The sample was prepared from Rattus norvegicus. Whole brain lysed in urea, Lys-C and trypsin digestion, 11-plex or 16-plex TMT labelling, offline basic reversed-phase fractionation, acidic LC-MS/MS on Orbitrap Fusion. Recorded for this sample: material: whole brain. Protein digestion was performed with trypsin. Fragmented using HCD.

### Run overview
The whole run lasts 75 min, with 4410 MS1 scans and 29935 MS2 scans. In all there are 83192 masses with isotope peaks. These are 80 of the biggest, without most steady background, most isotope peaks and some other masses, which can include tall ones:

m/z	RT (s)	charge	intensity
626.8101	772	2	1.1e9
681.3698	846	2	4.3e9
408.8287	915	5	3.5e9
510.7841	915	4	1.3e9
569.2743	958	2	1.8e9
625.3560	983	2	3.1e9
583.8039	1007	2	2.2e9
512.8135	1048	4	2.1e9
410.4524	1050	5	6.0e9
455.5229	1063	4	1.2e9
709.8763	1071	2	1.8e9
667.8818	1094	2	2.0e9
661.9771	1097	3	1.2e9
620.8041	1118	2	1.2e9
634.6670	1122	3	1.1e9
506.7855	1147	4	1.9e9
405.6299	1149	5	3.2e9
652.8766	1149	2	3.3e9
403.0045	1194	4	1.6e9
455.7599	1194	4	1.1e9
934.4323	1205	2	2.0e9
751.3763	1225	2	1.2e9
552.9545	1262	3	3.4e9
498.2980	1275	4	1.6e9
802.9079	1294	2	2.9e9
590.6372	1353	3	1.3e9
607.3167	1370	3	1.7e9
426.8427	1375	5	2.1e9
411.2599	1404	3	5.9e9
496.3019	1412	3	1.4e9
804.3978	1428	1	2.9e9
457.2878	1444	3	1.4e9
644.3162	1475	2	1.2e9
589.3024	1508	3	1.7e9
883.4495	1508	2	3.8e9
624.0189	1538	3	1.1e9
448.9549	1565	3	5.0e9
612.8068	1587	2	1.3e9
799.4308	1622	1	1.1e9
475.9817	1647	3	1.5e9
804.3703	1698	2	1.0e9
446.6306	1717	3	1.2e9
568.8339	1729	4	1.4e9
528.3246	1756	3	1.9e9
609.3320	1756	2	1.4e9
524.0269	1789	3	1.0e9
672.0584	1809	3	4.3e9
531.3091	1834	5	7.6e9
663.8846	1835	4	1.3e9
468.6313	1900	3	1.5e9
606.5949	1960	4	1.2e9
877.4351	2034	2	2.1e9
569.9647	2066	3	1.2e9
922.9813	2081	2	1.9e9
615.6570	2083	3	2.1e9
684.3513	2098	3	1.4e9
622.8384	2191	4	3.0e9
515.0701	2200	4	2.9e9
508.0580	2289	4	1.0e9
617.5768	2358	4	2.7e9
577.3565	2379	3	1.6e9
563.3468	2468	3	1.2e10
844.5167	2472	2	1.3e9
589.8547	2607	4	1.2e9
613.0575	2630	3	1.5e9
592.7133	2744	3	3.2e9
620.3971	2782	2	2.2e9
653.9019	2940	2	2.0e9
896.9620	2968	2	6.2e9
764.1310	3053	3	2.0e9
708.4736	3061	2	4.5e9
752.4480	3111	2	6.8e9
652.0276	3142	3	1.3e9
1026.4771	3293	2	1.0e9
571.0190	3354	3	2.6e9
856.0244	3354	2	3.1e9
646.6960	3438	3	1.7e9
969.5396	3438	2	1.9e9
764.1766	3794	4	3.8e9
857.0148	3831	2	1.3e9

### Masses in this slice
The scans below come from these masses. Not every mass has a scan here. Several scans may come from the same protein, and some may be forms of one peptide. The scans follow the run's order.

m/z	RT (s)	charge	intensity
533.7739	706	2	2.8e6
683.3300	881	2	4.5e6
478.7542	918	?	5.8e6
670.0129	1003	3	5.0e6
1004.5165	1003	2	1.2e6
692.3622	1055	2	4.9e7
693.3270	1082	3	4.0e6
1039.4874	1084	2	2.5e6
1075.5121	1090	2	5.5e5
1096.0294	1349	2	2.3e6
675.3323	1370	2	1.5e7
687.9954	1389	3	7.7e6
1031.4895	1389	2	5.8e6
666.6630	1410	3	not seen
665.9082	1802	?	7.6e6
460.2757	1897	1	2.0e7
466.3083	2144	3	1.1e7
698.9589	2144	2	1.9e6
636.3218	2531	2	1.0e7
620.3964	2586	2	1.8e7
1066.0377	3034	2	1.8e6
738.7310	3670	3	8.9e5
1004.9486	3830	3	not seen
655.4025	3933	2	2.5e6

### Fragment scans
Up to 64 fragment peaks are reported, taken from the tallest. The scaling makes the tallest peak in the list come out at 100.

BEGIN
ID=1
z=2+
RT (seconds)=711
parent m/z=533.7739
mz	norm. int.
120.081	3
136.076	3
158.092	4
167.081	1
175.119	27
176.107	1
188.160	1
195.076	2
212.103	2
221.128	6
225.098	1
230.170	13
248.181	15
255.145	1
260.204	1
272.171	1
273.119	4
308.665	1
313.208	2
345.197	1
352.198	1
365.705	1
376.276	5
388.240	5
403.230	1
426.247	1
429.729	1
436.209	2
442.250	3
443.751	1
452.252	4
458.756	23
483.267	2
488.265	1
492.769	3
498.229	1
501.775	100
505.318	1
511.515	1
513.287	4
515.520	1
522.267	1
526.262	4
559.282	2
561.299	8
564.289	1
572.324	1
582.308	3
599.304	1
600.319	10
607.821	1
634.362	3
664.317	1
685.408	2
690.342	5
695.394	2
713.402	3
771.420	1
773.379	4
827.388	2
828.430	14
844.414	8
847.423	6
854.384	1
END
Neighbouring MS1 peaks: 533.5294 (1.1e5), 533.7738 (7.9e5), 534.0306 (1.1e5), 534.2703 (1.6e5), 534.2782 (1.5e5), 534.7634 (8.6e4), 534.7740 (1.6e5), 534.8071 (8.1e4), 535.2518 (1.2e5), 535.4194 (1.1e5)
Assigned peaks:
* 175.119 = y1 +R
* 403.230 = y3 +ID
* 561.299 = y5 +AS
* 690.342 = y6 +E
* 664.317 = b4
* 158.092 = y1-NH3
* 273.119 = y2-NH3
* 442.250 = b2-CH4SO
* 513.287 = b3-CH4SO
* 600.319 = b4-CH4SO
* 713.402 = b5-CH4SO
* 828.430 = b6-CH4SO
* 501.775 = precursor-CH4SO(2+)
* 230.170 = intact tag
Proposed peptide: (tmt)-M(ox)EASIDR, probability 0.98
From: Guanine nucleotide-binding protein subunit gamma (Gng2, A6KKL4)

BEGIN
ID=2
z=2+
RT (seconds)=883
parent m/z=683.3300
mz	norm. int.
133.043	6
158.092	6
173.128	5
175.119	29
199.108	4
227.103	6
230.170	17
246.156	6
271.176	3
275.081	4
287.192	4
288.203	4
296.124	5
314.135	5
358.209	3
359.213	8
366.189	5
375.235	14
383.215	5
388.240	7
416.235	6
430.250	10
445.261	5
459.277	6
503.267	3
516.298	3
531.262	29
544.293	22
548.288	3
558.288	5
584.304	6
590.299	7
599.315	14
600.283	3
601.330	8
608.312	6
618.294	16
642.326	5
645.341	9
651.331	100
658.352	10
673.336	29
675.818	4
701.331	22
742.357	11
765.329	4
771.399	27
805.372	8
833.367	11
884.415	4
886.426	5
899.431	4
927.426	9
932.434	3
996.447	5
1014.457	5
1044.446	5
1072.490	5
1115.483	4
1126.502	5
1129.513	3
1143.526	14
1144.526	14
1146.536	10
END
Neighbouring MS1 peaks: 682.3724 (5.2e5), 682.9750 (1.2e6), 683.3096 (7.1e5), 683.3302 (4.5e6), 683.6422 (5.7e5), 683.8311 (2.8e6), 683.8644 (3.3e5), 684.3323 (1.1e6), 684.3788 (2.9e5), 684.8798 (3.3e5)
Assigned peaks:
* 175.119 = y1 +R
* 288.203 = y2 +L
* 375.235 = y3 +S
* 601.330 = y5 +PE
* 287.192 = b1 +(tmt)-G
* 416.235 = b2 +E
* 531.262 = b3 +D
* 618.294 = b4 +S
* 765.329 = b5 +M(ox)
* 158.092 = y1-NH3
* 271.176 = y2-NH3
* 358.209 = y3-NH3
* 584.304 = y5-NH3
* 771.399 = y7-CH4SO
* 886.426 = y8-CH4SO
* 600.283 = b4-H2O
* 701.331 = b5-CH4SO
* 927.426 = b7-CH4SO
* 1014.457 = b8-CH4SO
* 388.240 = a2
* 503.267 = a3
* 590.299 = a4
* 651.331 = precursor-CH4SO(2+)
* 296.124 = internal-PES-H2O
* 314.135 = internal-PES
* 230.170 = intact tag
Proposed peptide: (tmt)-GEDSM(ox)PESLR, probability 0.99
From: UDP-glucose 4-epimerase (Gale, P18645)

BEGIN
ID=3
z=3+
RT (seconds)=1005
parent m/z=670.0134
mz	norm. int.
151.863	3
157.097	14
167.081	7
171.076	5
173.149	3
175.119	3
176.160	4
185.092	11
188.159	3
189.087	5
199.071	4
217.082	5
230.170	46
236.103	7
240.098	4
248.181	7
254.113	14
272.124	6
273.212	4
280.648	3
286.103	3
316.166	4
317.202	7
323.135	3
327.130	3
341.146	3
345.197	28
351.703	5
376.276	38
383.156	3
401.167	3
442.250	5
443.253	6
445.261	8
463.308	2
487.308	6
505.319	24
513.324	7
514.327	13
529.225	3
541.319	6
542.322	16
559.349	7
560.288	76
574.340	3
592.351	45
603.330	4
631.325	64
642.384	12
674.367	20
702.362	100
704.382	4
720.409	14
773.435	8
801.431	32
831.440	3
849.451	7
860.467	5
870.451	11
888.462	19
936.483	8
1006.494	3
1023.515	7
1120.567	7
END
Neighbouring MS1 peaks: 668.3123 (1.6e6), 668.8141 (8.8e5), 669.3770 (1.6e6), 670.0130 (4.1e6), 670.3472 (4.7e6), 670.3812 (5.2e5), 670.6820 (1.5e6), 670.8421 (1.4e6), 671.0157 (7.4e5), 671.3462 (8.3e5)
Assigned peaks:
* 376.276 = y1 +K(tmt)
* 505.319 = y2 +E
* 592.351 = y3 +S
* 720.409 = y4 +Q
* 849.451 = y5 +E
* 936.483 = y6 +S
* 1023.515 = y7 +S
* 1120.567 = y8 +P
* 317.202 = b1 +(tmt)-S
* 445.261 = b2 +Q
* 560.288 = b3 +D
* 631.325 = b4 +A
* 702.362 = b5 +A
* 801.431 = b6 +V
* 888.462 = b7 +S
* 487.308 = y2-H2O
* 574.340 = y3-H2O
* 351.703 = y4-H2O(2+)
* 831.440 = y5-H2O
* 1006.494 = y7-NH3
* 870.451 = b7-H2O
* 603.330 = a4
* 674.367 = a5
* 773.435 = a6
* 860.467 = a7
* 157.097 = internal-SP-CO
* 167.081 = internal-SP-H2O
* 185.092 = internal-SP
* 189.087 = internal-SE-CO
* 199.071 = internal-SE-H2O
* 217.082 = internal-SE
* 254.113 = internal-SPS-H2O
* 272.124 = internal-SPS
* 401.167 = internal-PSSE
* 529.225 = internal-PSSEQ
* 230.170 = intact tag
Proposed peptide: (tmt)-SQDAAVSPSSEQSEK(tmt), probability 0.99
From: Zc3hc1 protein (Zc3hc1, B2RYM6)

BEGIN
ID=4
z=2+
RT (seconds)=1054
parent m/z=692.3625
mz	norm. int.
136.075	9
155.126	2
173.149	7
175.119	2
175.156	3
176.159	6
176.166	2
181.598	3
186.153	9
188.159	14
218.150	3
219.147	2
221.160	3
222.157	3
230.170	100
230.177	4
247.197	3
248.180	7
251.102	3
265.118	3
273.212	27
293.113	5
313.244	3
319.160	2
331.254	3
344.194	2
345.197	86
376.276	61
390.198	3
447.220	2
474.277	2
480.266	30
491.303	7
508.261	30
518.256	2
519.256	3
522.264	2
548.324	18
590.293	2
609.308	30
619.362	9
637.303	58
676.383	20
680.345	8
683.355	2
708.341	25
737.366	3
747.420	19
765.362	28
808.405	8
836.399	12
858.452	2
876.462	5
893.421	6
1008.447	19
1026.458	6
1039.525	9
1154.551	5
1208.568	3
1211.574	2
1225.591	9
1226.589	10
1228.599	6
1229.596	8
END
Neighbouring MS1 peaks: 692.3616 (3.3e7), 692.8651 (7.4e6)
Assigned peaks:
* 376.276 = y1 +K(tmt)
* 491.303 = y2 +D
* 548.324 = y3 +G
* 619.362 = y4 +A
* 676.383 = y5 +G
* 747.420 = y6 +A
* 876.462 = y7 +E
* 1039.525 = y8 +Y
* 345.197 = b1 +(tmt)-D
* 508.261 = b2 +Y
* 637.303 = b3 +E
* 708.341 = b4 +A
* 765.362 = b5 +G
* 836.399 = b6 +A
* 893.421 = b7 +G
* 1008.447 = b8 +D
* 474.277 = y2-NH3
* 858.452 = y7-H2O
* 480.266 = a2
* 609.308 = a3
* 680.345 = a4
* 737.366 = a5
* 808.405 = a6
* 683.355 = precursor-H2O(2+)
* 265.118 = internal-YE-CO
* 293.113 = internal-YE
* 136.075 = imm(Y)
* 230.170 = intact tag
Proposed peptide: (tmt)-DYEAGAGDK(tmt), probability 0.99
From: Cortactin-binding protein 2 (Cttnbp2, Q2IBD4)

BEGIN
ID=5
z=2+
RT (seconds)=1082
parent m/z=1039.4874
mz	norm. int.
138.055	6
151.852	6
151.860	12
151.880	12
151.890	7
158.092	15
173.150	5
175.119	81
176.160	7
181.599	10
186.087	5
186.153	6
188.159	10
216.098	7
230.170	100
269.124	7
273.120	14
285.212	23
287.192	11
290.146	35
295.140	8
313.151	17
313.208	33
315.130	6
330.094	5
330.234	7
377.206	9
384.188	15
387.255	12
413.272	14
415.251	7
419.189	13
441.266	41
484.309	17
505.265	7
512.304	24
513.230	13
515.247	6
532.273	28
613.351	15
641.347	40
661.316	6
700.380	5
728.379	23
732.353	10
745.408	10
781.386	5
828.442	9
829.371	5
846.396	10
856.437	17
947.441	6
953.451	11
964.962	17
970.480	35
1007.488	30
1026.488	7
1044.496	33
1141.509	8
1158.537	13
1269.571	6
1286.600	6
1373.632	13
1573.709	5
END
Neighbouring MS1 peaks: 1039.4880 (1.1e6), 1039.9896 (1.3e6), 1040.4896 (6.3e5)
Assigned peaks:
* 175.119 = y1 +R
* 290.146 = y2 +D
* 419.189 = y3 +E
* 532.273 = y4 +L
* 661.316 = y5 +E
* 732.353 = y6 +A
* 846.396 = y7 +N
* 947.441 = y8 +T
* 1044.496 = y9 +P
* 1158.537 = y10 +N
* 1286.600 = y11 +Q
* 1373.632 = y12 +S
* 1573.709 = y14 +AE
* 377.206 = b1 +(tmt)-M(ox)
* 505.265 = b2 +Q
* 158.092 = y1-NH3
* 273.120 = y2-NH3
* 515.247 = y4-NH3
* 829.371 = y7-NH3
* 1026.488 = y9-H2O
* 1141.509 = y10-NH3
* 1269.571 = y11-NH3
* 441.266 = b2-CH4SO
* 512.304 = b3-CH4SO
* 641.347 = b4-CH4SO
* 728.379 = b5-CH4SO
* 856.437 = b6-CH4SO
* 970.480 = b7-CH4SO
* 1007.488 = precursor-CH4SO(2+)
* 295.140 = internal-NPT-H2O
* 313.151 = internal-NPT
* 315.130 = internal-NAE
* 384.188 = internal-PTNA
* 513.230 = internal-PTNAE
* 230.170 = intact tag
Proposed peptide: (tmt)-M(ox)QAESQNPTNAELEDR, probability 0.99
From: Tankyrase 1 binding protein 1 (Tnks1bp1, D3ZF26)

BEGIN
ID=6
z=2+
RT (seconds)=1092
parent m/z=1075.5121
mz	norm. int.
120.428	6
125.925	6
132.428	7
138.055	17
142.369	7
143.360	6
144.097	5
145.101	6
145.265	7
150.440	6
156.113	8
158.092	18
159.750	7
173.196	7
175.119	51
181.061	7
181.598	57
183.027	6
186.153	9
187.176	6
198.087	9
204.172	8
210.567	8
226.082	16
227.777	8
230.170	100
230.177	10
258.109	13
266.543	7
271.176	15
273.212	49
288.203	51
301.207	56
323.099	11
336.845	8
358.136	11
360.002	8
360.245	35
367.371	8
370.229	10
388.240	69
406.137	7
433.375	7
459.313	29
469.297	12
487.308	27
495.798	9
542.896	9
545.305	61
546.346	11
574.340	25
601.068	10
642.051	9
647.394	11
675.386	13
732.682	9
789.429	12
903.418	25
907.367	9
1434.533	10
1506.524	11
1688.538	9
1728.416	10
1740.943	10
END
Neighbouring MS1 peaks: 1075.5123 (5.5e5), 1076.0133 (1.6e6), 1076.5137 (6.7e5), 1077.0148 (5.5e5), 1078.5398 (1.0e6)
Assigned peaks:
* 175.119 = y1 +R
* 288.203 = y2 +L
* 545.305 = y4 +QE
* 903.418 = y7 +END
* 301.207 = b1 +(tmt)-A
* 388.240 = b2 +S
* 487.308 = b3 +V
* 574.340 = b4 +S
* 675.386 = b5 +T
* 789.429 = b6 +N
* 158.092 = y1-NH3
* 271.176 = y2-NH3
* 370.229 = b2-H2O
* 469.297 = b3-H2O
* 273.212 = a1
* 360.245 = a2
* 459.313 = a3
* 546.346 = a4
* 647.394 = a5
* 258.109 = internal-QE
* 358.136 = internal-NDQ
* 230.170 = intact tag
Proposed peptide: (tmt)-ASVSTNQNTDENDQELR, probability 0.99
From: Tankyrase 1 binding protein 1 (Tnks1bp1, D3ZF26)

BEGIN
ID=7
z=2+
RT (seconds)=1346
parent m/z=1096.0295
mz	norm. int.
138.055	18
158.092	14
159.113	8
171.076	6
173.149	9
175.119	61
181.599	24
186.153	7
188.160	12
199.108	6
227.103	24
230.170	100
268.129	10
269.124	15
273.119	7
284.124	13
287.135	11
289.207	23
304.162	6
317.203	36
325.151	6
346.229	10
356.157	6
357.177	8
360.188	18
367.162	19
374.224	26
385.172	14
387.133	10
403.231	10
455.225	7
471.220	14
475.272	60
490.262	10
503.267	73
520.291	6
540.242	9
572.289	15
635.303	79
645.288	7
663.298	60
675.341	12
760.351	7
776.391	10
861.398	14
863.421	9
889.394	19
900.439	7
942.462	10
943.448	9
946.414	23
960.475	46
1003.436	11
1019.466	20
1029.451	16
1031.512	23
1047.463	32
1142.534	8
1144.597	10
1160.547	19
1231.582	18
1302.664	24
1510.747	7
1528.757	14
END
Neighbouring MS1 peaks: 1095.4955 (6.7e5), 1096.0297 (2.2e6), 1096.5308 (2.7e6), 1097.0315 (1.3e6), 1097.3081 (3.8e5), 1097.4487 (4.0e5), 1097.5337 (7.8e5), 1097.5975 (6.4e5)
Assigned peaks:
* 175.119 = y1 +R
* 304.162 = y2 +E
* 403.231 = y3 +V
* 490.262 = y4 +S
* 675.341 = y6 +GQ
* 776.391 = y7 +T
* 863.421 = y8 +S
* 960.475 = y9 +P
* 1031.512 = y10 +A
* 1144.597 = y11 +L
* 1302.664 = y13 +GT
* 1528.757 = y15 +PE
* 317.203 = b1 +(tmt)-S
* 374.224 = b2 +G
* 503.267 = b3 +E
* 663.298 = b4 +C(cam)
* 760.351 = b5 +P
* 889.394 = b6 +E
* 946.414 = b7 +G
* 1047.463 = b8 +T
* 1160.547 = b9 +L
* 1231.582 = b10 +A
* 158.092 = y1-NH3
* 287.135 = y2-NH3
* 942.462 = y9-H2O
* 943.448 = y9-NH3
* 1510.747 = y15-H2O
* 645.288 = b4-H2O
* 1029.451 = b8-H2O
* 1142.534 = b9-H2O
* 289.207 = a1
* 346.229 = a2
* 475.272 = a3
* 635.303 = a4
* 861.398 = a6
* 1019.466 = a8
* 199.108 = internal-PE-CO
* 227.103 = internal-PE
* 273.119 = internal-GQS
* 284.124 = internal-PEG
* 357.177 = internal-APST
* 385.172 = internal-PEGT
* 387.133 = internal-EC(cam)P
* 471.220 = internal-PSTGQ
* 230.170 = intact tag
Proposed peptide: (tmt)-SGEC(cam)PEGTLAPSTGQSVER, probability 0.99
From: Vacuolar fusion protein MON1 homolog (Mon1a, B1WC06)

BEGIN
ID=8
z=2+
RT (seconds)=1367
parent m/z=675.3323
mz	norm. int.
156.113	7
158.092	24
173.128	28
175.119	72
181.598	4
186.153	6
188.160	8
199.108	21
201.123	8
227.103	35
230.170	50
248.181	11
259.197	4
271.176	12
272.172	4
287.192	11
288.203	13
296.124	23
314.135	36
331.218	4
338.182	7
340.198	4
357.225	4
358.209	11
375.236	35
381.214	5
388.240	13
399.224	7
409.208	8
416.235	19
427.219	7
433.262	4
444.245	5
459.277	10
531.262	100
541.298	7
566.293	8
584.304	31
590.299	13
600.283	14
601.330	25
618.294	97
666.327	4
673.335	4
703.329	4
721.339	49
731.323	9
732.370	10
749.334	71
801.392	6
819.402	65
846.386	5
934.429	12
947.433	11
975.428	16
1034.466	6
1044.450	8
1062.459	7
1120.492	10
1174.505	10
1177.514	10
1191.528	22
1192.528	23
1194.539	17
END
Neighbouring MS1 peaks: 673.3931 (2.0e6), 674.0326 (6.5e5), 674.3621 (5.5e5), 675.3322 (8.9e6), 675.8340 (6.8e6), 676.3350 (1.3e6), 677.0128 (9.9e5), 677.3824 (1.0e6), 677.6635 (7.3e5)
Compared with scan 2, this peptide measures about 16.00 Da lighter. The peaks in common include scan 2's b1, b2, b3, b4, y1, y2, y3 and y5. Shifted by that mass: that scan's b5 to 749.334.
Assigned peaks:
* 175.119 = y1 +R
* 288.203 = y2 +L
* 375.236 = y3 +S
* 601.330 = y5 +PE
* 732.370 = y6 +M
* 819.402 = y7 +S
* 934.429 = y8 +D
* 287.192 = b1 +(tmt)-G
* 416.235 = b2 +E
* 531.262 = b3 +D
* 618.294 = b4 +S
* 749.334 = b5 +M
* 846.386 = b6 +P
* 975.428 = b7 +E
* 1062.459 = b8 +S
* 158.092 = y1-NH3
* 271.176 = y2-NH3
* 357.225 = y3-H2O
* 358.209 = y3-NH3
* 584.304 = y5-NH3
* 801.392 = y7-H2O
* 600.283 = b4-H2O
* 731.323 = b5-H2O
* 1044.450 = b8-H2O
* 259.197 = a1
* 388.240 = a2
* 590.299 = a4
* 721.339 = a5
* 947.433 = a7
* 1034.466 = a8
* 666.327 = precursor-H2O(2+)
* 173.128 = internal-SL-CO
* 199.108 = internal-PE-CO
* 201.123 = internal-SL
* 227.103 = internal-PE
* 296.124 = internal-PES-H2O
* 314.135 = internal-PES
* 427.219 = internal-PESL
* 230.170 = intact tag
Proposed peptide: (tmt)-GEDSMPESLR, probability 0.99
From: UDP-glucose 4-epimerase (Gale, P18645)

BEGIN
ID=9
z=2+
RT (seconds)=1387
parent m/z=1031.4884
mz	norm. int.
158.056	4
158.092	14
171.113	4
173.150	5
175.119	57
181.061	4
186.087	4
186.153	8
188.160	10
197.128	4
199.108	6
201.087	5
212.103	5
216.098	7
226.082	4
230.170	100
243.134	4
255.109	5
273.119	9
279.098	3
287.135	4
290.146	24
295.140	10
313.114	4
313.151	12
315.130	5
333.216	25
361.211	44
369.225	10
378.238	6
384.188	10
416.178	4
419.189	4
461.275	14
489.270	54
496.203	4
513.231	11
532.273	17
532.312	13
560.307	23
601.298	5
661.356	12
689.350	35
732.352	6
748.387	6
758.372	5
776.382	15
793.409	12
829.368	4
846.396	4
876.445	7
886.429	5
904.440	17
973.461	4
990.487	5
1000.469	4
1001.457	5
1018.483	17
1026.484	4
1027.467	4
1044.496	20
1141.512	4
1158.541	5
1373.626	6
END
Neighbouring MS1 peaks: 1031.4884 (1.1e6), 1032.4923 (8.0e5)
Relative to scan 5, the neutral mass is about 16.00 Da lighter. Recurring here: scan 5's y2, y3, y4, y6, y7, y9, y10 and y12. Shifted by that mass: that scan's b1 to 361.211, b2 to 489.270.
Assigned peaks:
* 175.119 = y1 +R
* 290.146 = y2 +D
* 419.189 = y3 +E
* 532.273 = y4 +L
* 732.352 = y6 +AE
* 846.396 = y7 +N
* 1044.496 = y9 +PT
* 1158.541 = y10 +N
* 1373.626 = y12 +SQ
* 361.211 = b1 +(tmt)-M
* 489.270 = b2 +Q
* 560.307 = b3 +A
* 689.350 = b4 +E
* 776.382 = b5 +S
* 904.440 = b6 +Q
* 1018.483 = b7 +N
* 158.092 = y1-NH3
* 273.119 = y2-NH3
* 829.368 = y7-NH3
* 1026.484 = y9-H2O
* 1027.467 = y9-NH3
* 1141.512 = y10-NH3
* 758.372 = b5-H2O
* 886.429 = b6-H2O
* 1000.469 = b7-H2O
* 1001.457 = b7-NH3
* 333.216 = a1
* 461.275 = a2
* 532.312 = a3
* 661.356 = a4
* 748.387 = a5
* 876.445 = a6
* 990.487 = a7
* 171.113 = internal-PT-CO
* 186.087 = internal-NA
* 199.108 = internal-PT
* 201.087 = internal-AE
* 212.103 = internal-NP
* 216.098 = internal-SQ
* 243.134 = internal-EL
* 287.135 = internal-TNA
* 295.140 = internal-NPT-H2O
* 313.151 = internal-NPT
* 315.130 = internal-NAE
* 384.188 = internal-PTNA
* 416.178 = internal-QAES
* 513.231 = internal-PTNAE
* 230.170 = intact tag
Proposed peptide: (tmt)-MQAESQNPTNAELEDR, probability 0.99
From: Tankyrase 1 binding protein 1 (Tnks1bp1, D3ZF26)

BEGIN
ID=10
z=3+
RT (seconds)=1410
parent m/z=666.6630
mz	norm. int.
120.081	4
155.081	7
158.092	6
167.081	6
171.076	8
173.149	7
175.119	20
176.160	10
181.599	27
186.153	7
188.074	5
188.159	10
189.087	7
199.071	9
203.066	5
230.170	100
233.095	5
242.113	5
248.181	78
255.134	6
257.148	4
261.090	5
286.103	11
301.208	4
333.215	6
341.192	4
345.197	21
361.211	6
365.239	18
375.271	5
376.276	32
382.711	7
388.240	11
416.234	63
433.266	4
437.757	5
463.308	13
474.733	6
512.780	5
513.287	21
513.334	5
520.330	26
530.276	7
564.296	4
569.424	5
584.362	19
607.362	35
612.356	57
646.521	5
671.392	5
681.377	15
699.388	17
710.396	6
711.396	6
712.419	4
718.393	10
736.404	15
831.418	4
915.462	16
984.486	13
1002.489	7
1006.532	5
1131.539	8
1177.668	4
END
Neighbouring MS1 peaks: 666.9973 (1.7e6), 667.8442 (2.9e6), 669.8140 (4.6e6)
Assigned peaks:
* 376.276 = y1 +K(tmt)
* 463.308 = y2 +S
* 520.330 = y3 +G
* 607.362 = y4 +S
* 736.404 = y5 +E
* 345.197 = b1 +(tmt)-D
* 416.234 = b2 +A
* 513.287 = b3 +P
* 612.356 = b4 +V
* 699.388 = b5 +S
* 915.462 = b7 +TD
* 1002.489 = b8 +S
* 1131.539 = b9 +E
* 718.393 = y5-H2O
* 681.377 = b5-H2O
* 984.486 = b8-H2O
* 388.240 = a2
* 584.362 = a4
* 671.392 = a5
* 171.076 = internal-ST-H2O
* 189.087 = internal-ST
* 203.066 = internal-DS
* 233.095 = internal-EM-CO
* 261.090 = internal-EM
* 230.170 = intact tag
Proposed peptide: (tmt)-DAPVSTDSEMESGSK(tmt), probability 0.99
From: Rho GTPase activating protein 25 (Arhgap25, A0A8I6A5M6)

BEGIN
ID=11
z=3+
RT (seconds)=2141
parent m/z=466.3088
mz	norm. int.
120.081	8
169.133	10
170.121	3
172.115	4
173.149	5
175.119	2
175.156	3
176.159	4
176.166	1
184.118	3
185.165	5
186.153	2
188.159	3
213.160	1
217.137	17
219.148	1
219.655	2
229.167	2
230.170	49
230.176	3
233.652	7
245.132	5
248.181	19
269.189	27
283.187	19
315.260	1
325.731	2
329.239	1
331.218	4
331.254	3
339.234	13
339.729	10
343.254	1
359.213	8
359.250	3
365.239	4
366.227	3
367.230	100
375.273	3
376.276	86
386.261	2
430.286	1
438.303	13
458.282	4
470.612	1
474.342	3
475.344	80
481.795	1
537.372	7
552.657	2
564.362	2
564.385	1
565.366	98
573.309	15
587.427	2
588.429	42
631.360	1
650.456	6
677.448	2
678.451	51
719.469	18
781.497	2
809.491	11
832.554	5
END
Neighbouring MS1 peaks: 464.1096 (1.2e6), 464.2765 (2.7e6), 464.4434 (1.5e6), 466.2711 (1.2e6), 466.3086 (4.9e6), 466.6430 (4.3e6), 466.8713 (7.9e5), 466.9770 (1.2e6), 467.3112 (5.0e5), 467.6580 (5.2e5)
Assigned peaks:
* 376.276 = y1 +K(tmt)
* 475.344 = y2 +V
* 588.429 = y3 +L
* 719.469 = y4 +M
* 832.554 = y5 +L
* 367.230 = b1 +(tmt)-H
* 184.118 = b1(2+)
* 233.652 = b2(2+) +V
* 565.366 = b3 +V
* 283.187 = b3(2+)
* 678.451 = b4 +L
* 339.729 = b4(2+)
* 809.491 = b5 +M
* 359.250 = y1-NH3
* 339.234 = a1
* 438.303 = a2
* 537.372 = a3
* 650.456 = a4
* 781.497 = a5
* 185.165 = internal-VL-CO
* 213.160 = internal-VL
* 217.137 = internal-LM-CO
* 245.132 = internal-LM
* 230.170 = intact tag
Proposed peptide: (tmt)-HVVLMLVK(tmt), probability 0.99
From: Cortactin-binding protein 2 (Cttnbp2, Q2IBD4)

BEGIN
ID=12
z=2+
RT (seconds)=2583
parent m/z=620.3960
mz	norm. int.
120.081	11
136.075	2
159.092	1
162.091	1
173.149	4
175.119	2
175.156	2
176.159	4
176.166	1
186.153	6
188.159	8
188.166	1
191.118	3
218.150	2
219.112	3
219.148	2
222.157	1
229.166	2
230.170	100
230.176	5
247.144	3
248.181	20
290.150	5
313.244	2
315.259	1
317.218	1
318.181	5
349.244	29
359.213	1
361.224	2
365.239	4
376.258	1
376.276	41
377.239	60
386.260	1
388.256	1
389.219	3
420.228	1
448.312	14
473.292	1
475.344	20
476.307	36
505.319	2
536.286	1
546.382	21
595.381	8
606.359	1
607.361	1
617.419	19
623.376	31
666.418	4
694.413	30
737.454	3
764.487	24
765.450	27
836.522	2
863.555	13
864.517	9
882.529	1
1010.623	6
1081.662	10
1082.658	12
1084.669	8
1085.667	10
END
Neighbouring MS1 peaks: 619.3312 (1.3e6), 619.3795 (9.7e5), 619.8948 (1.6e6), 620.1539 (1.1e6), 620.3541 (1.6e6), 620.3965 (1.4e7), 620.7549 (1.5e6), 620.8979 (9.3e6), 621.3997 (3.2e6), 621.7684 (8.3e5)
Assigned peaks:
* 376.276 = y1 +K(tmt)
* 475.344 = y2 +V
* 546.382 = y3 +A
* 617.419 = y4 +A
* 764.487 = y5 +F
* 863.555 = y6 +V
* 377.239 = b1 +(tmt)-F
* 476.307 = b2 +V
* 623.376 = b3 +F
* 694.413 = b4 +A
* 765.450 = b5 +A
* 864.517 = b6 +V
* 349.244 = a1
* 448.312 = a2
* 595.381 = a3
* 666.418 = a4
* 737.454 = a5
* 836.522 = a6
* 191.118 = internal-FA-CO
* 219.112 = internal-FA
* 219.148 = internal-VF-CO
* 247.144 = internal-VF
* 290.150 = internal-FAA
* 318.181 = internal-VFA
* 389.219 = internal-VFAA
* 120.081 = imm(F)
* 230.170 = intact tag
Proposed peptide: (tmt)-FVFAAVK(tmt), probability 0.99
From: Guanine nucleotide-binding protein G(q) subunit alpha (Gnaq, P82471) (or a close relative)

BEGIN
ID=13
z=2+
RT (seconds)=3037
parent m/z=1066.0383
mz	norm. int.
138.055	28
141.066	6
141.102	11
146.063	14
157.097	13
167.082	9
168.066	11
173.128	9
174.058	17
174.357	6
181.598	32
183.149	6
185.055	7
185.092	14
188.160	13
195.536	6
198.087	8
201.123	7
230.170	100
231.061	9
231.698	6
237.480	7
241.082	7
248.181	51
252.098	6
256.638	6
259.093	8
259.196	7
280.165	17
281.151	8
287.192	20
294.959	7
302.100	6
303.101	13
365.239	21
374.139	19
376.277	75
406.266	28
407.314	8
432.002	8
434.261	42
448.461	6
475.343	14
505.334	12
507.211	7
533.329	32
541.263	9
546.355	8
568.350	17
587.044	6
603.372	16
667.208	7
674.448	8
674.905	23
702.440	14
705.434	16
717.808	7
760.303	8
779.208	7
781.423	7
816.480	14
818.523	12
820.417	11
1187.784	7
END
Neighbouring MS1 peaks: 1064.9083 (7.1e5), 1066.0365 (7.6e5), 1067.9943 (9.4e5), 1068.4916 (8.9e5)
Assigned peaks:
* 376.277 = y1 +K(tmt)
* 475.343 = y2 +V
* 705.434 = y4 +TE
* 818.523 = y5 +L
* 174.058 = b1 +(ac)-M
* 303.101 = b2 +E
* 374.139 = b3 +A
* 146.063 = a1
* 230.170 = intact tag
Proposed peptide: (ac)-MEAPAPSLTEEDLTEVK(tmt), probability 0.90
From: B-cell lymphoma/leukemia 10 (Bcl10, Q9QYN5)

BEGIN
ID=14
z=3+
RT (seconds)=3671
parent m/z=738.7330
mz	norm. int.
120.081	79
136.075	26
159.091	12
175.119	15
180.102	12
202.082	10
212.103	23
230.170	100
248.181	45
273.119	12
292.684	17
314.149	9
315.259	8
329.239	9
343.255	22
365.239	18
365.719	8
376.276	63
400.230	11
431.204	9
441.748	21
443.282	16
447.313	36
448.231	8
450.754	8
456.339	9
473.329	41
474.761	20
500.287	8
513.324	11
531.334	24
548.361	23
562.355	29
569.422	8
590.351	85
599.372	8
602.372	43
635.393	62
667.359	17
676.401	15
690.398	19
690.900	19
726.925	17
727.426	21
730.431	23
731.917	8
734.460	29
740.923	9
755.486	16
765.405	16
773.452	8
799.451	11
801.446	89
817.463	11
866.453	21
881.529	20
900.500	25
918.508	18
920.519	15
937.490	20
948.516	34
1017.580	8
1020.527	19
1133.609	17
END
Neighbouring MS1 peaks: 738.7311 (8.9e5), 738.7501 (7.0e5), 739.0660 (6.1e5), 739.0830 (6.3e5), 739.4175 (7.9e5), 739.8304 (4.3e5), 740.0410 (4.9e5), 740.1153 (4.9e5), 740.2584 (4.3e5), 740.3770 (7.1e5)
Assigned peaks:
* 175.119 = y1 +R
* 448.231 = y3 +WS
* 765.405 = y6 +GFI
* 866.453 = y7 +T
* 937.490 = y8 +A
* 343.255 = b1 +(tmt)-L
* 531.334 = b3 +ST
* 602.372 = b4 +A
* 730.431 = b5 +Q
* 817.463 = b6 +S
* 918.508 = b7 +T
* 1017.580 = b8 +V
* 431.204 = y3-NH3
* 1020.527 = y9-CH4SO
* 1133.609 = y10-CH4SO
* 513.324 = b3-H2O
* 799.451 = b6-H2O
* 900.500 = b7-H2O
* 315.259 = a1
* 120.081 = imm(F)
* 159.091 = imm(W)
* 230.170 = intact tag
Proposed peptide: (tmt)-LSTAQSTVLM(ox)ATGFIWSR, probability 0.99
From: Mitochondrial pyruvate carrier 2 (Mpc2, P38718)
Likely also present: (tmt)-VGGFPNFLSNAFVSTAK(tmt) [z=3] - y1 376.276, b3 443.282, y2 447.313, y3 548.361, b4 590.351, y4 635.393, y5 734.460, b6 801.446, y6 881.529, b7 948.516

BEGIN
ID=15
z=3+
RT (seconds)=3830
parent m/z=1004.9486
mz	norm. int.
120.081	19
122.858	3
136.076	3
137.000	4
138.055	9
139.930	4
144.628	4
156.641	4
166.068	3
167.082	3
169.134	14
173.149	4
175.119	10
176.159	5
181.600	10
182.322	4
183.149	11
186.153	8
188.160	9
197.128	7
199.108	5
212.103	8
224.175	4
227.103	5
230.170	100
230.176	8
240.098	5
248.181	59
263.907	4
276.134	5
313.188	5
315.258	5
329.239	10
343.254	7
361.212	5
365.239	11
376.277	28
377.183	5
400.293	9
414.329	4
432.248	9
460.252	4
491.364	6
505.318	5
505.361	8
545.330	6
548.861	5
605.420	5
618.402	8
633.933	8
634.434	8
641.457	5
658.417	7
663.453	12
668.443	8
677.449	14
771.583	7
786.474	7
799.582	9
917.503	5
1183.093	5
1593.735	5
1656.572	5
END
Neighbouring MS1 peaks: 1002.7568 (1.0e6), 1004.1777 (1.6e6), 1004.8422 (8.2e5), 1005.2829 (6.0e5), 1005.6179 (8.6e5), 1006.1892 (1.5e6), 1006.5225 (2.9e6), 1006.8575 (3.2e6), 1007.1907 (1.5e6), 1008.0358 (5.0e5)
Assigned peaks:
* 376.277 = y1 +K(tmt)
* 505.318 = y2 +E
* 618.402 = y3 +L
* 329.239 = b1 +(tmt)-V
* 799.582 = b3 +LK(tmt)
* 400.293 = b3(2+)
* 505.361 = b5(2+) +PL
* 605.420 = b7(2+) +LS
* 633.933 = b8(2+) +G
* 677.449 = b9(2+) +S
* 668.443 = b9-H2O(2+)
* 414.329 = a2
* 771.583 = a3
* 120.081 = imm(F)
* 230.170 = intact tag
* 634.434 = b8(2+) isotope
Proposed peptide: (tmt)-VLK(tmt)PLLSGSIPVEQFVQTLEK(tmt), probability 0.90
From: Integrator complex subunit 9 (Ints9, A0A8I6A9P4)

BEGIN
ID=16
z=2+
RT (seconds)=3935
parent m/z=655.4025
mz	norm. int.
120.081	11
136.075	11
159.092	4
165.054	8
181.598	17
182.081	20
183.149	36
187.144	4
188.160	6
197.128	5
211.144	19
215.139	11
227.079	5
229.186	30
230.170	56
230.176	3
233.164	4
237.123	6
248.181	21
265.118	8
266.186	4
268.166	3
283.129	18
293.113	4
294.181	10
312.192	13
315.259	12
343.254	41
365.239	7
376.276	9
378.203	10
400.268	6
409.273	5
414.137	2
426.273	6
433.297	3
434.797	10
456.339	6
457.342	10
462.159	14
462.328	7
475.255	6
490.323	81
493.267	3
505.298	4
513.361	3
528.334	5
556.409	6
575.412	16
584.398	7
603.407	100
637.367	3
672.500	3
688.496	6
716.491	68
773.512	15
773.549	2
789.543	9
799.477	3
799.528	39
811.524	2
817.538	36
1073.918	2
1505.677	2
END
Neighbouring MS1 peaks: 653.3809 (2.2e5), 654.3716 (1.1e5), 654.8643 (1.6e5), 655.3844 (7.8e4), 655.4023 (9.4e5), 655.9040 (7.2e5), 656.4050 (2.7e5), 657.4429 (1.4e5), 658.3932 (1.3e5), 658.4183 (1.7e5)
Assigned peaks:
* 182.081 = y1 +Y
* 283.129 = y2 +T
* 493.267 = y4 +PL
* 343.254 = b1 +(tmt)-L
* 490.323 = b2 +F
* 603.407 = b3 +I
* 716.491 = b4 +L
* 817.538 = b5 +T
* 265.118 = y2-H2O
* 378.203 = y3-H2O
* 475.255 = y4-H2O
* 799.528 = b5-H2O
* 315.259 = a1
* 462.328 = a2
* 575.412 = a3
* 688.496 = a4
* 789.543 = a5
* 183.149 = internal-PL-CO
* 187.144 = internal-LT-CO
* 197.128 = internal-LT-H2O
* 211.144 = internal-PL
* 215.139 = internal-LT
* 294.181 = internal-LTP-H2O
* 312.192 = internal-LTP
* 120.081 = imm(F)
* 136.075 = imm(Y)
* 230.170 = intact tag
Proposed peptide: (tmt)-LFILTPLTY, probability 0.99
From: Vacuolar fusion protein MON1 homolog (Mon1a, B1WC06)

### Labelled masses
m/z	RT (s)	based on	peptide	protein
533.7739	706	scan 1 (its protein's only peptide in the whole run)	(tmt)-M(ox)EASIDR	Gng2 (rests on one peptide)
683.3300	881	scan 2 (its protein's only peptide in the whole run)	(tmt)-GEDSM(ox)PESLR	Gale (rests on one peptide)
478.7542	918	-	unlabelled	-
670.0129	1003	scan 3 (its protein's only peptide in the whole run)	(tmt)-SQDAAVSPSSEQSEK(tmt)	Zc3hc1 (rests on one peptide)
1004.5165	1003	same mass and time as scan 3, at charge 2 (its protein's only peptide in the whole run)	(tmt)-SQDAAVSPSSEQSEK(tmt)	Zc3hc1 (rests on one peptide)
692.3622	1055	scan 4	(tmt)-DYEAGAGDK(tmt)	Cttnbp2
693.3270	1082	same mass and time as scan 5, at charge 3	(tmt)-M(ox)QAESQNPTNAELEDR	Tnks1bp1
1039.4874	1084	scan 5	(tmt)-M(ox)QAESQNPTNAELEDR	Tnks1bp1
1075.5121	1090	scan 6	(tmt)-ASVSTNQNTDENDQELR	Tnks1bp1
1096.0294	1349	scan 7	(tmt)-SGEC(cam)PEGTLAPSTGQSVER	Mon1a
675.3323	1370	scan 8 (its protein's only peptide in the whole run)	(tmt)-GEDSMPESLR	Gale (rests on one peptide)
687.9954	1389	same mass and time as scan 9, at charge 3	(tmt)-MQAESQNPTNAELEDR	Tnks1bp1
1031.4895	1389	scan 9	(tmt)-MQAESQNPTNAELEDR	Tnks1bp1
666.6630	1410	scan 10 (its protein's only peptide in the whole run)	(tmt)-DAPVSTDSEMESGSK(tmt)	Arhgap25 (rests on one peptide)
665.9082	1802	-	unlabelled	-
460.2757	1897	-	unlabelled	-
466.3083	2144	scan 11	(tmt)-HVVLMLVK(tmt)	Cttnbp2
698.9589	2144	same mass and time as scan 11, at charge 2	(tmt)-HVVLMLVK(tmt)	Cttnbp2
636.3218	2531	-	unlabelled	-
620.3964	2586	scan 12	(tmt)-FVFAAVK(tmt)	Gnaq (or a close relative)
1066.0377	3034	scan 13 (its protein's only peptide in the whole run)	(ac)-MEAPAPSLTEEDLTEVK(tmt)	Bcl10 (rests on one peptide)
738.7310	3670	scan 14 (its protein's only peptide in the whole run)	(tmt)-LSTAQSTVLM(ox)ATGFIWSR	Mpc2 (rests on one peptide)
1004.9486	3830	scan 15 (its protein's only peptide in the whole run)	(tmt)-VLK(tmt)PLLSGSIPVEQFVQTLEK(tmt)	Ints9 (rests on one peptide)
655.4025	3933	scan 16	(tmt)-LFILTPLTY	Mon1a

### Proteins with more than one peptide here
- Scans 4 and 11: 2 peptides of Cortactin-binding protein 2 (Cttnbp2, Q2IBD4). These scans cover residues 90-98 and 168-175 of its 1649 residues.
- Scans 5, 6 and 9: 2 peptides of Tankyrase 1 binding protein 1 (Tnks1bp1, D3ZF26). These scans cover residues 882-898 and 1051-1066 of its 1705 residues.
- Scans 7 and 16: 2 peptides of Vacuolar fusion protein MON1 homolog (Mon1a, B1WC06). These scans cover residues 10-28 and 547-555 of its 555 residues.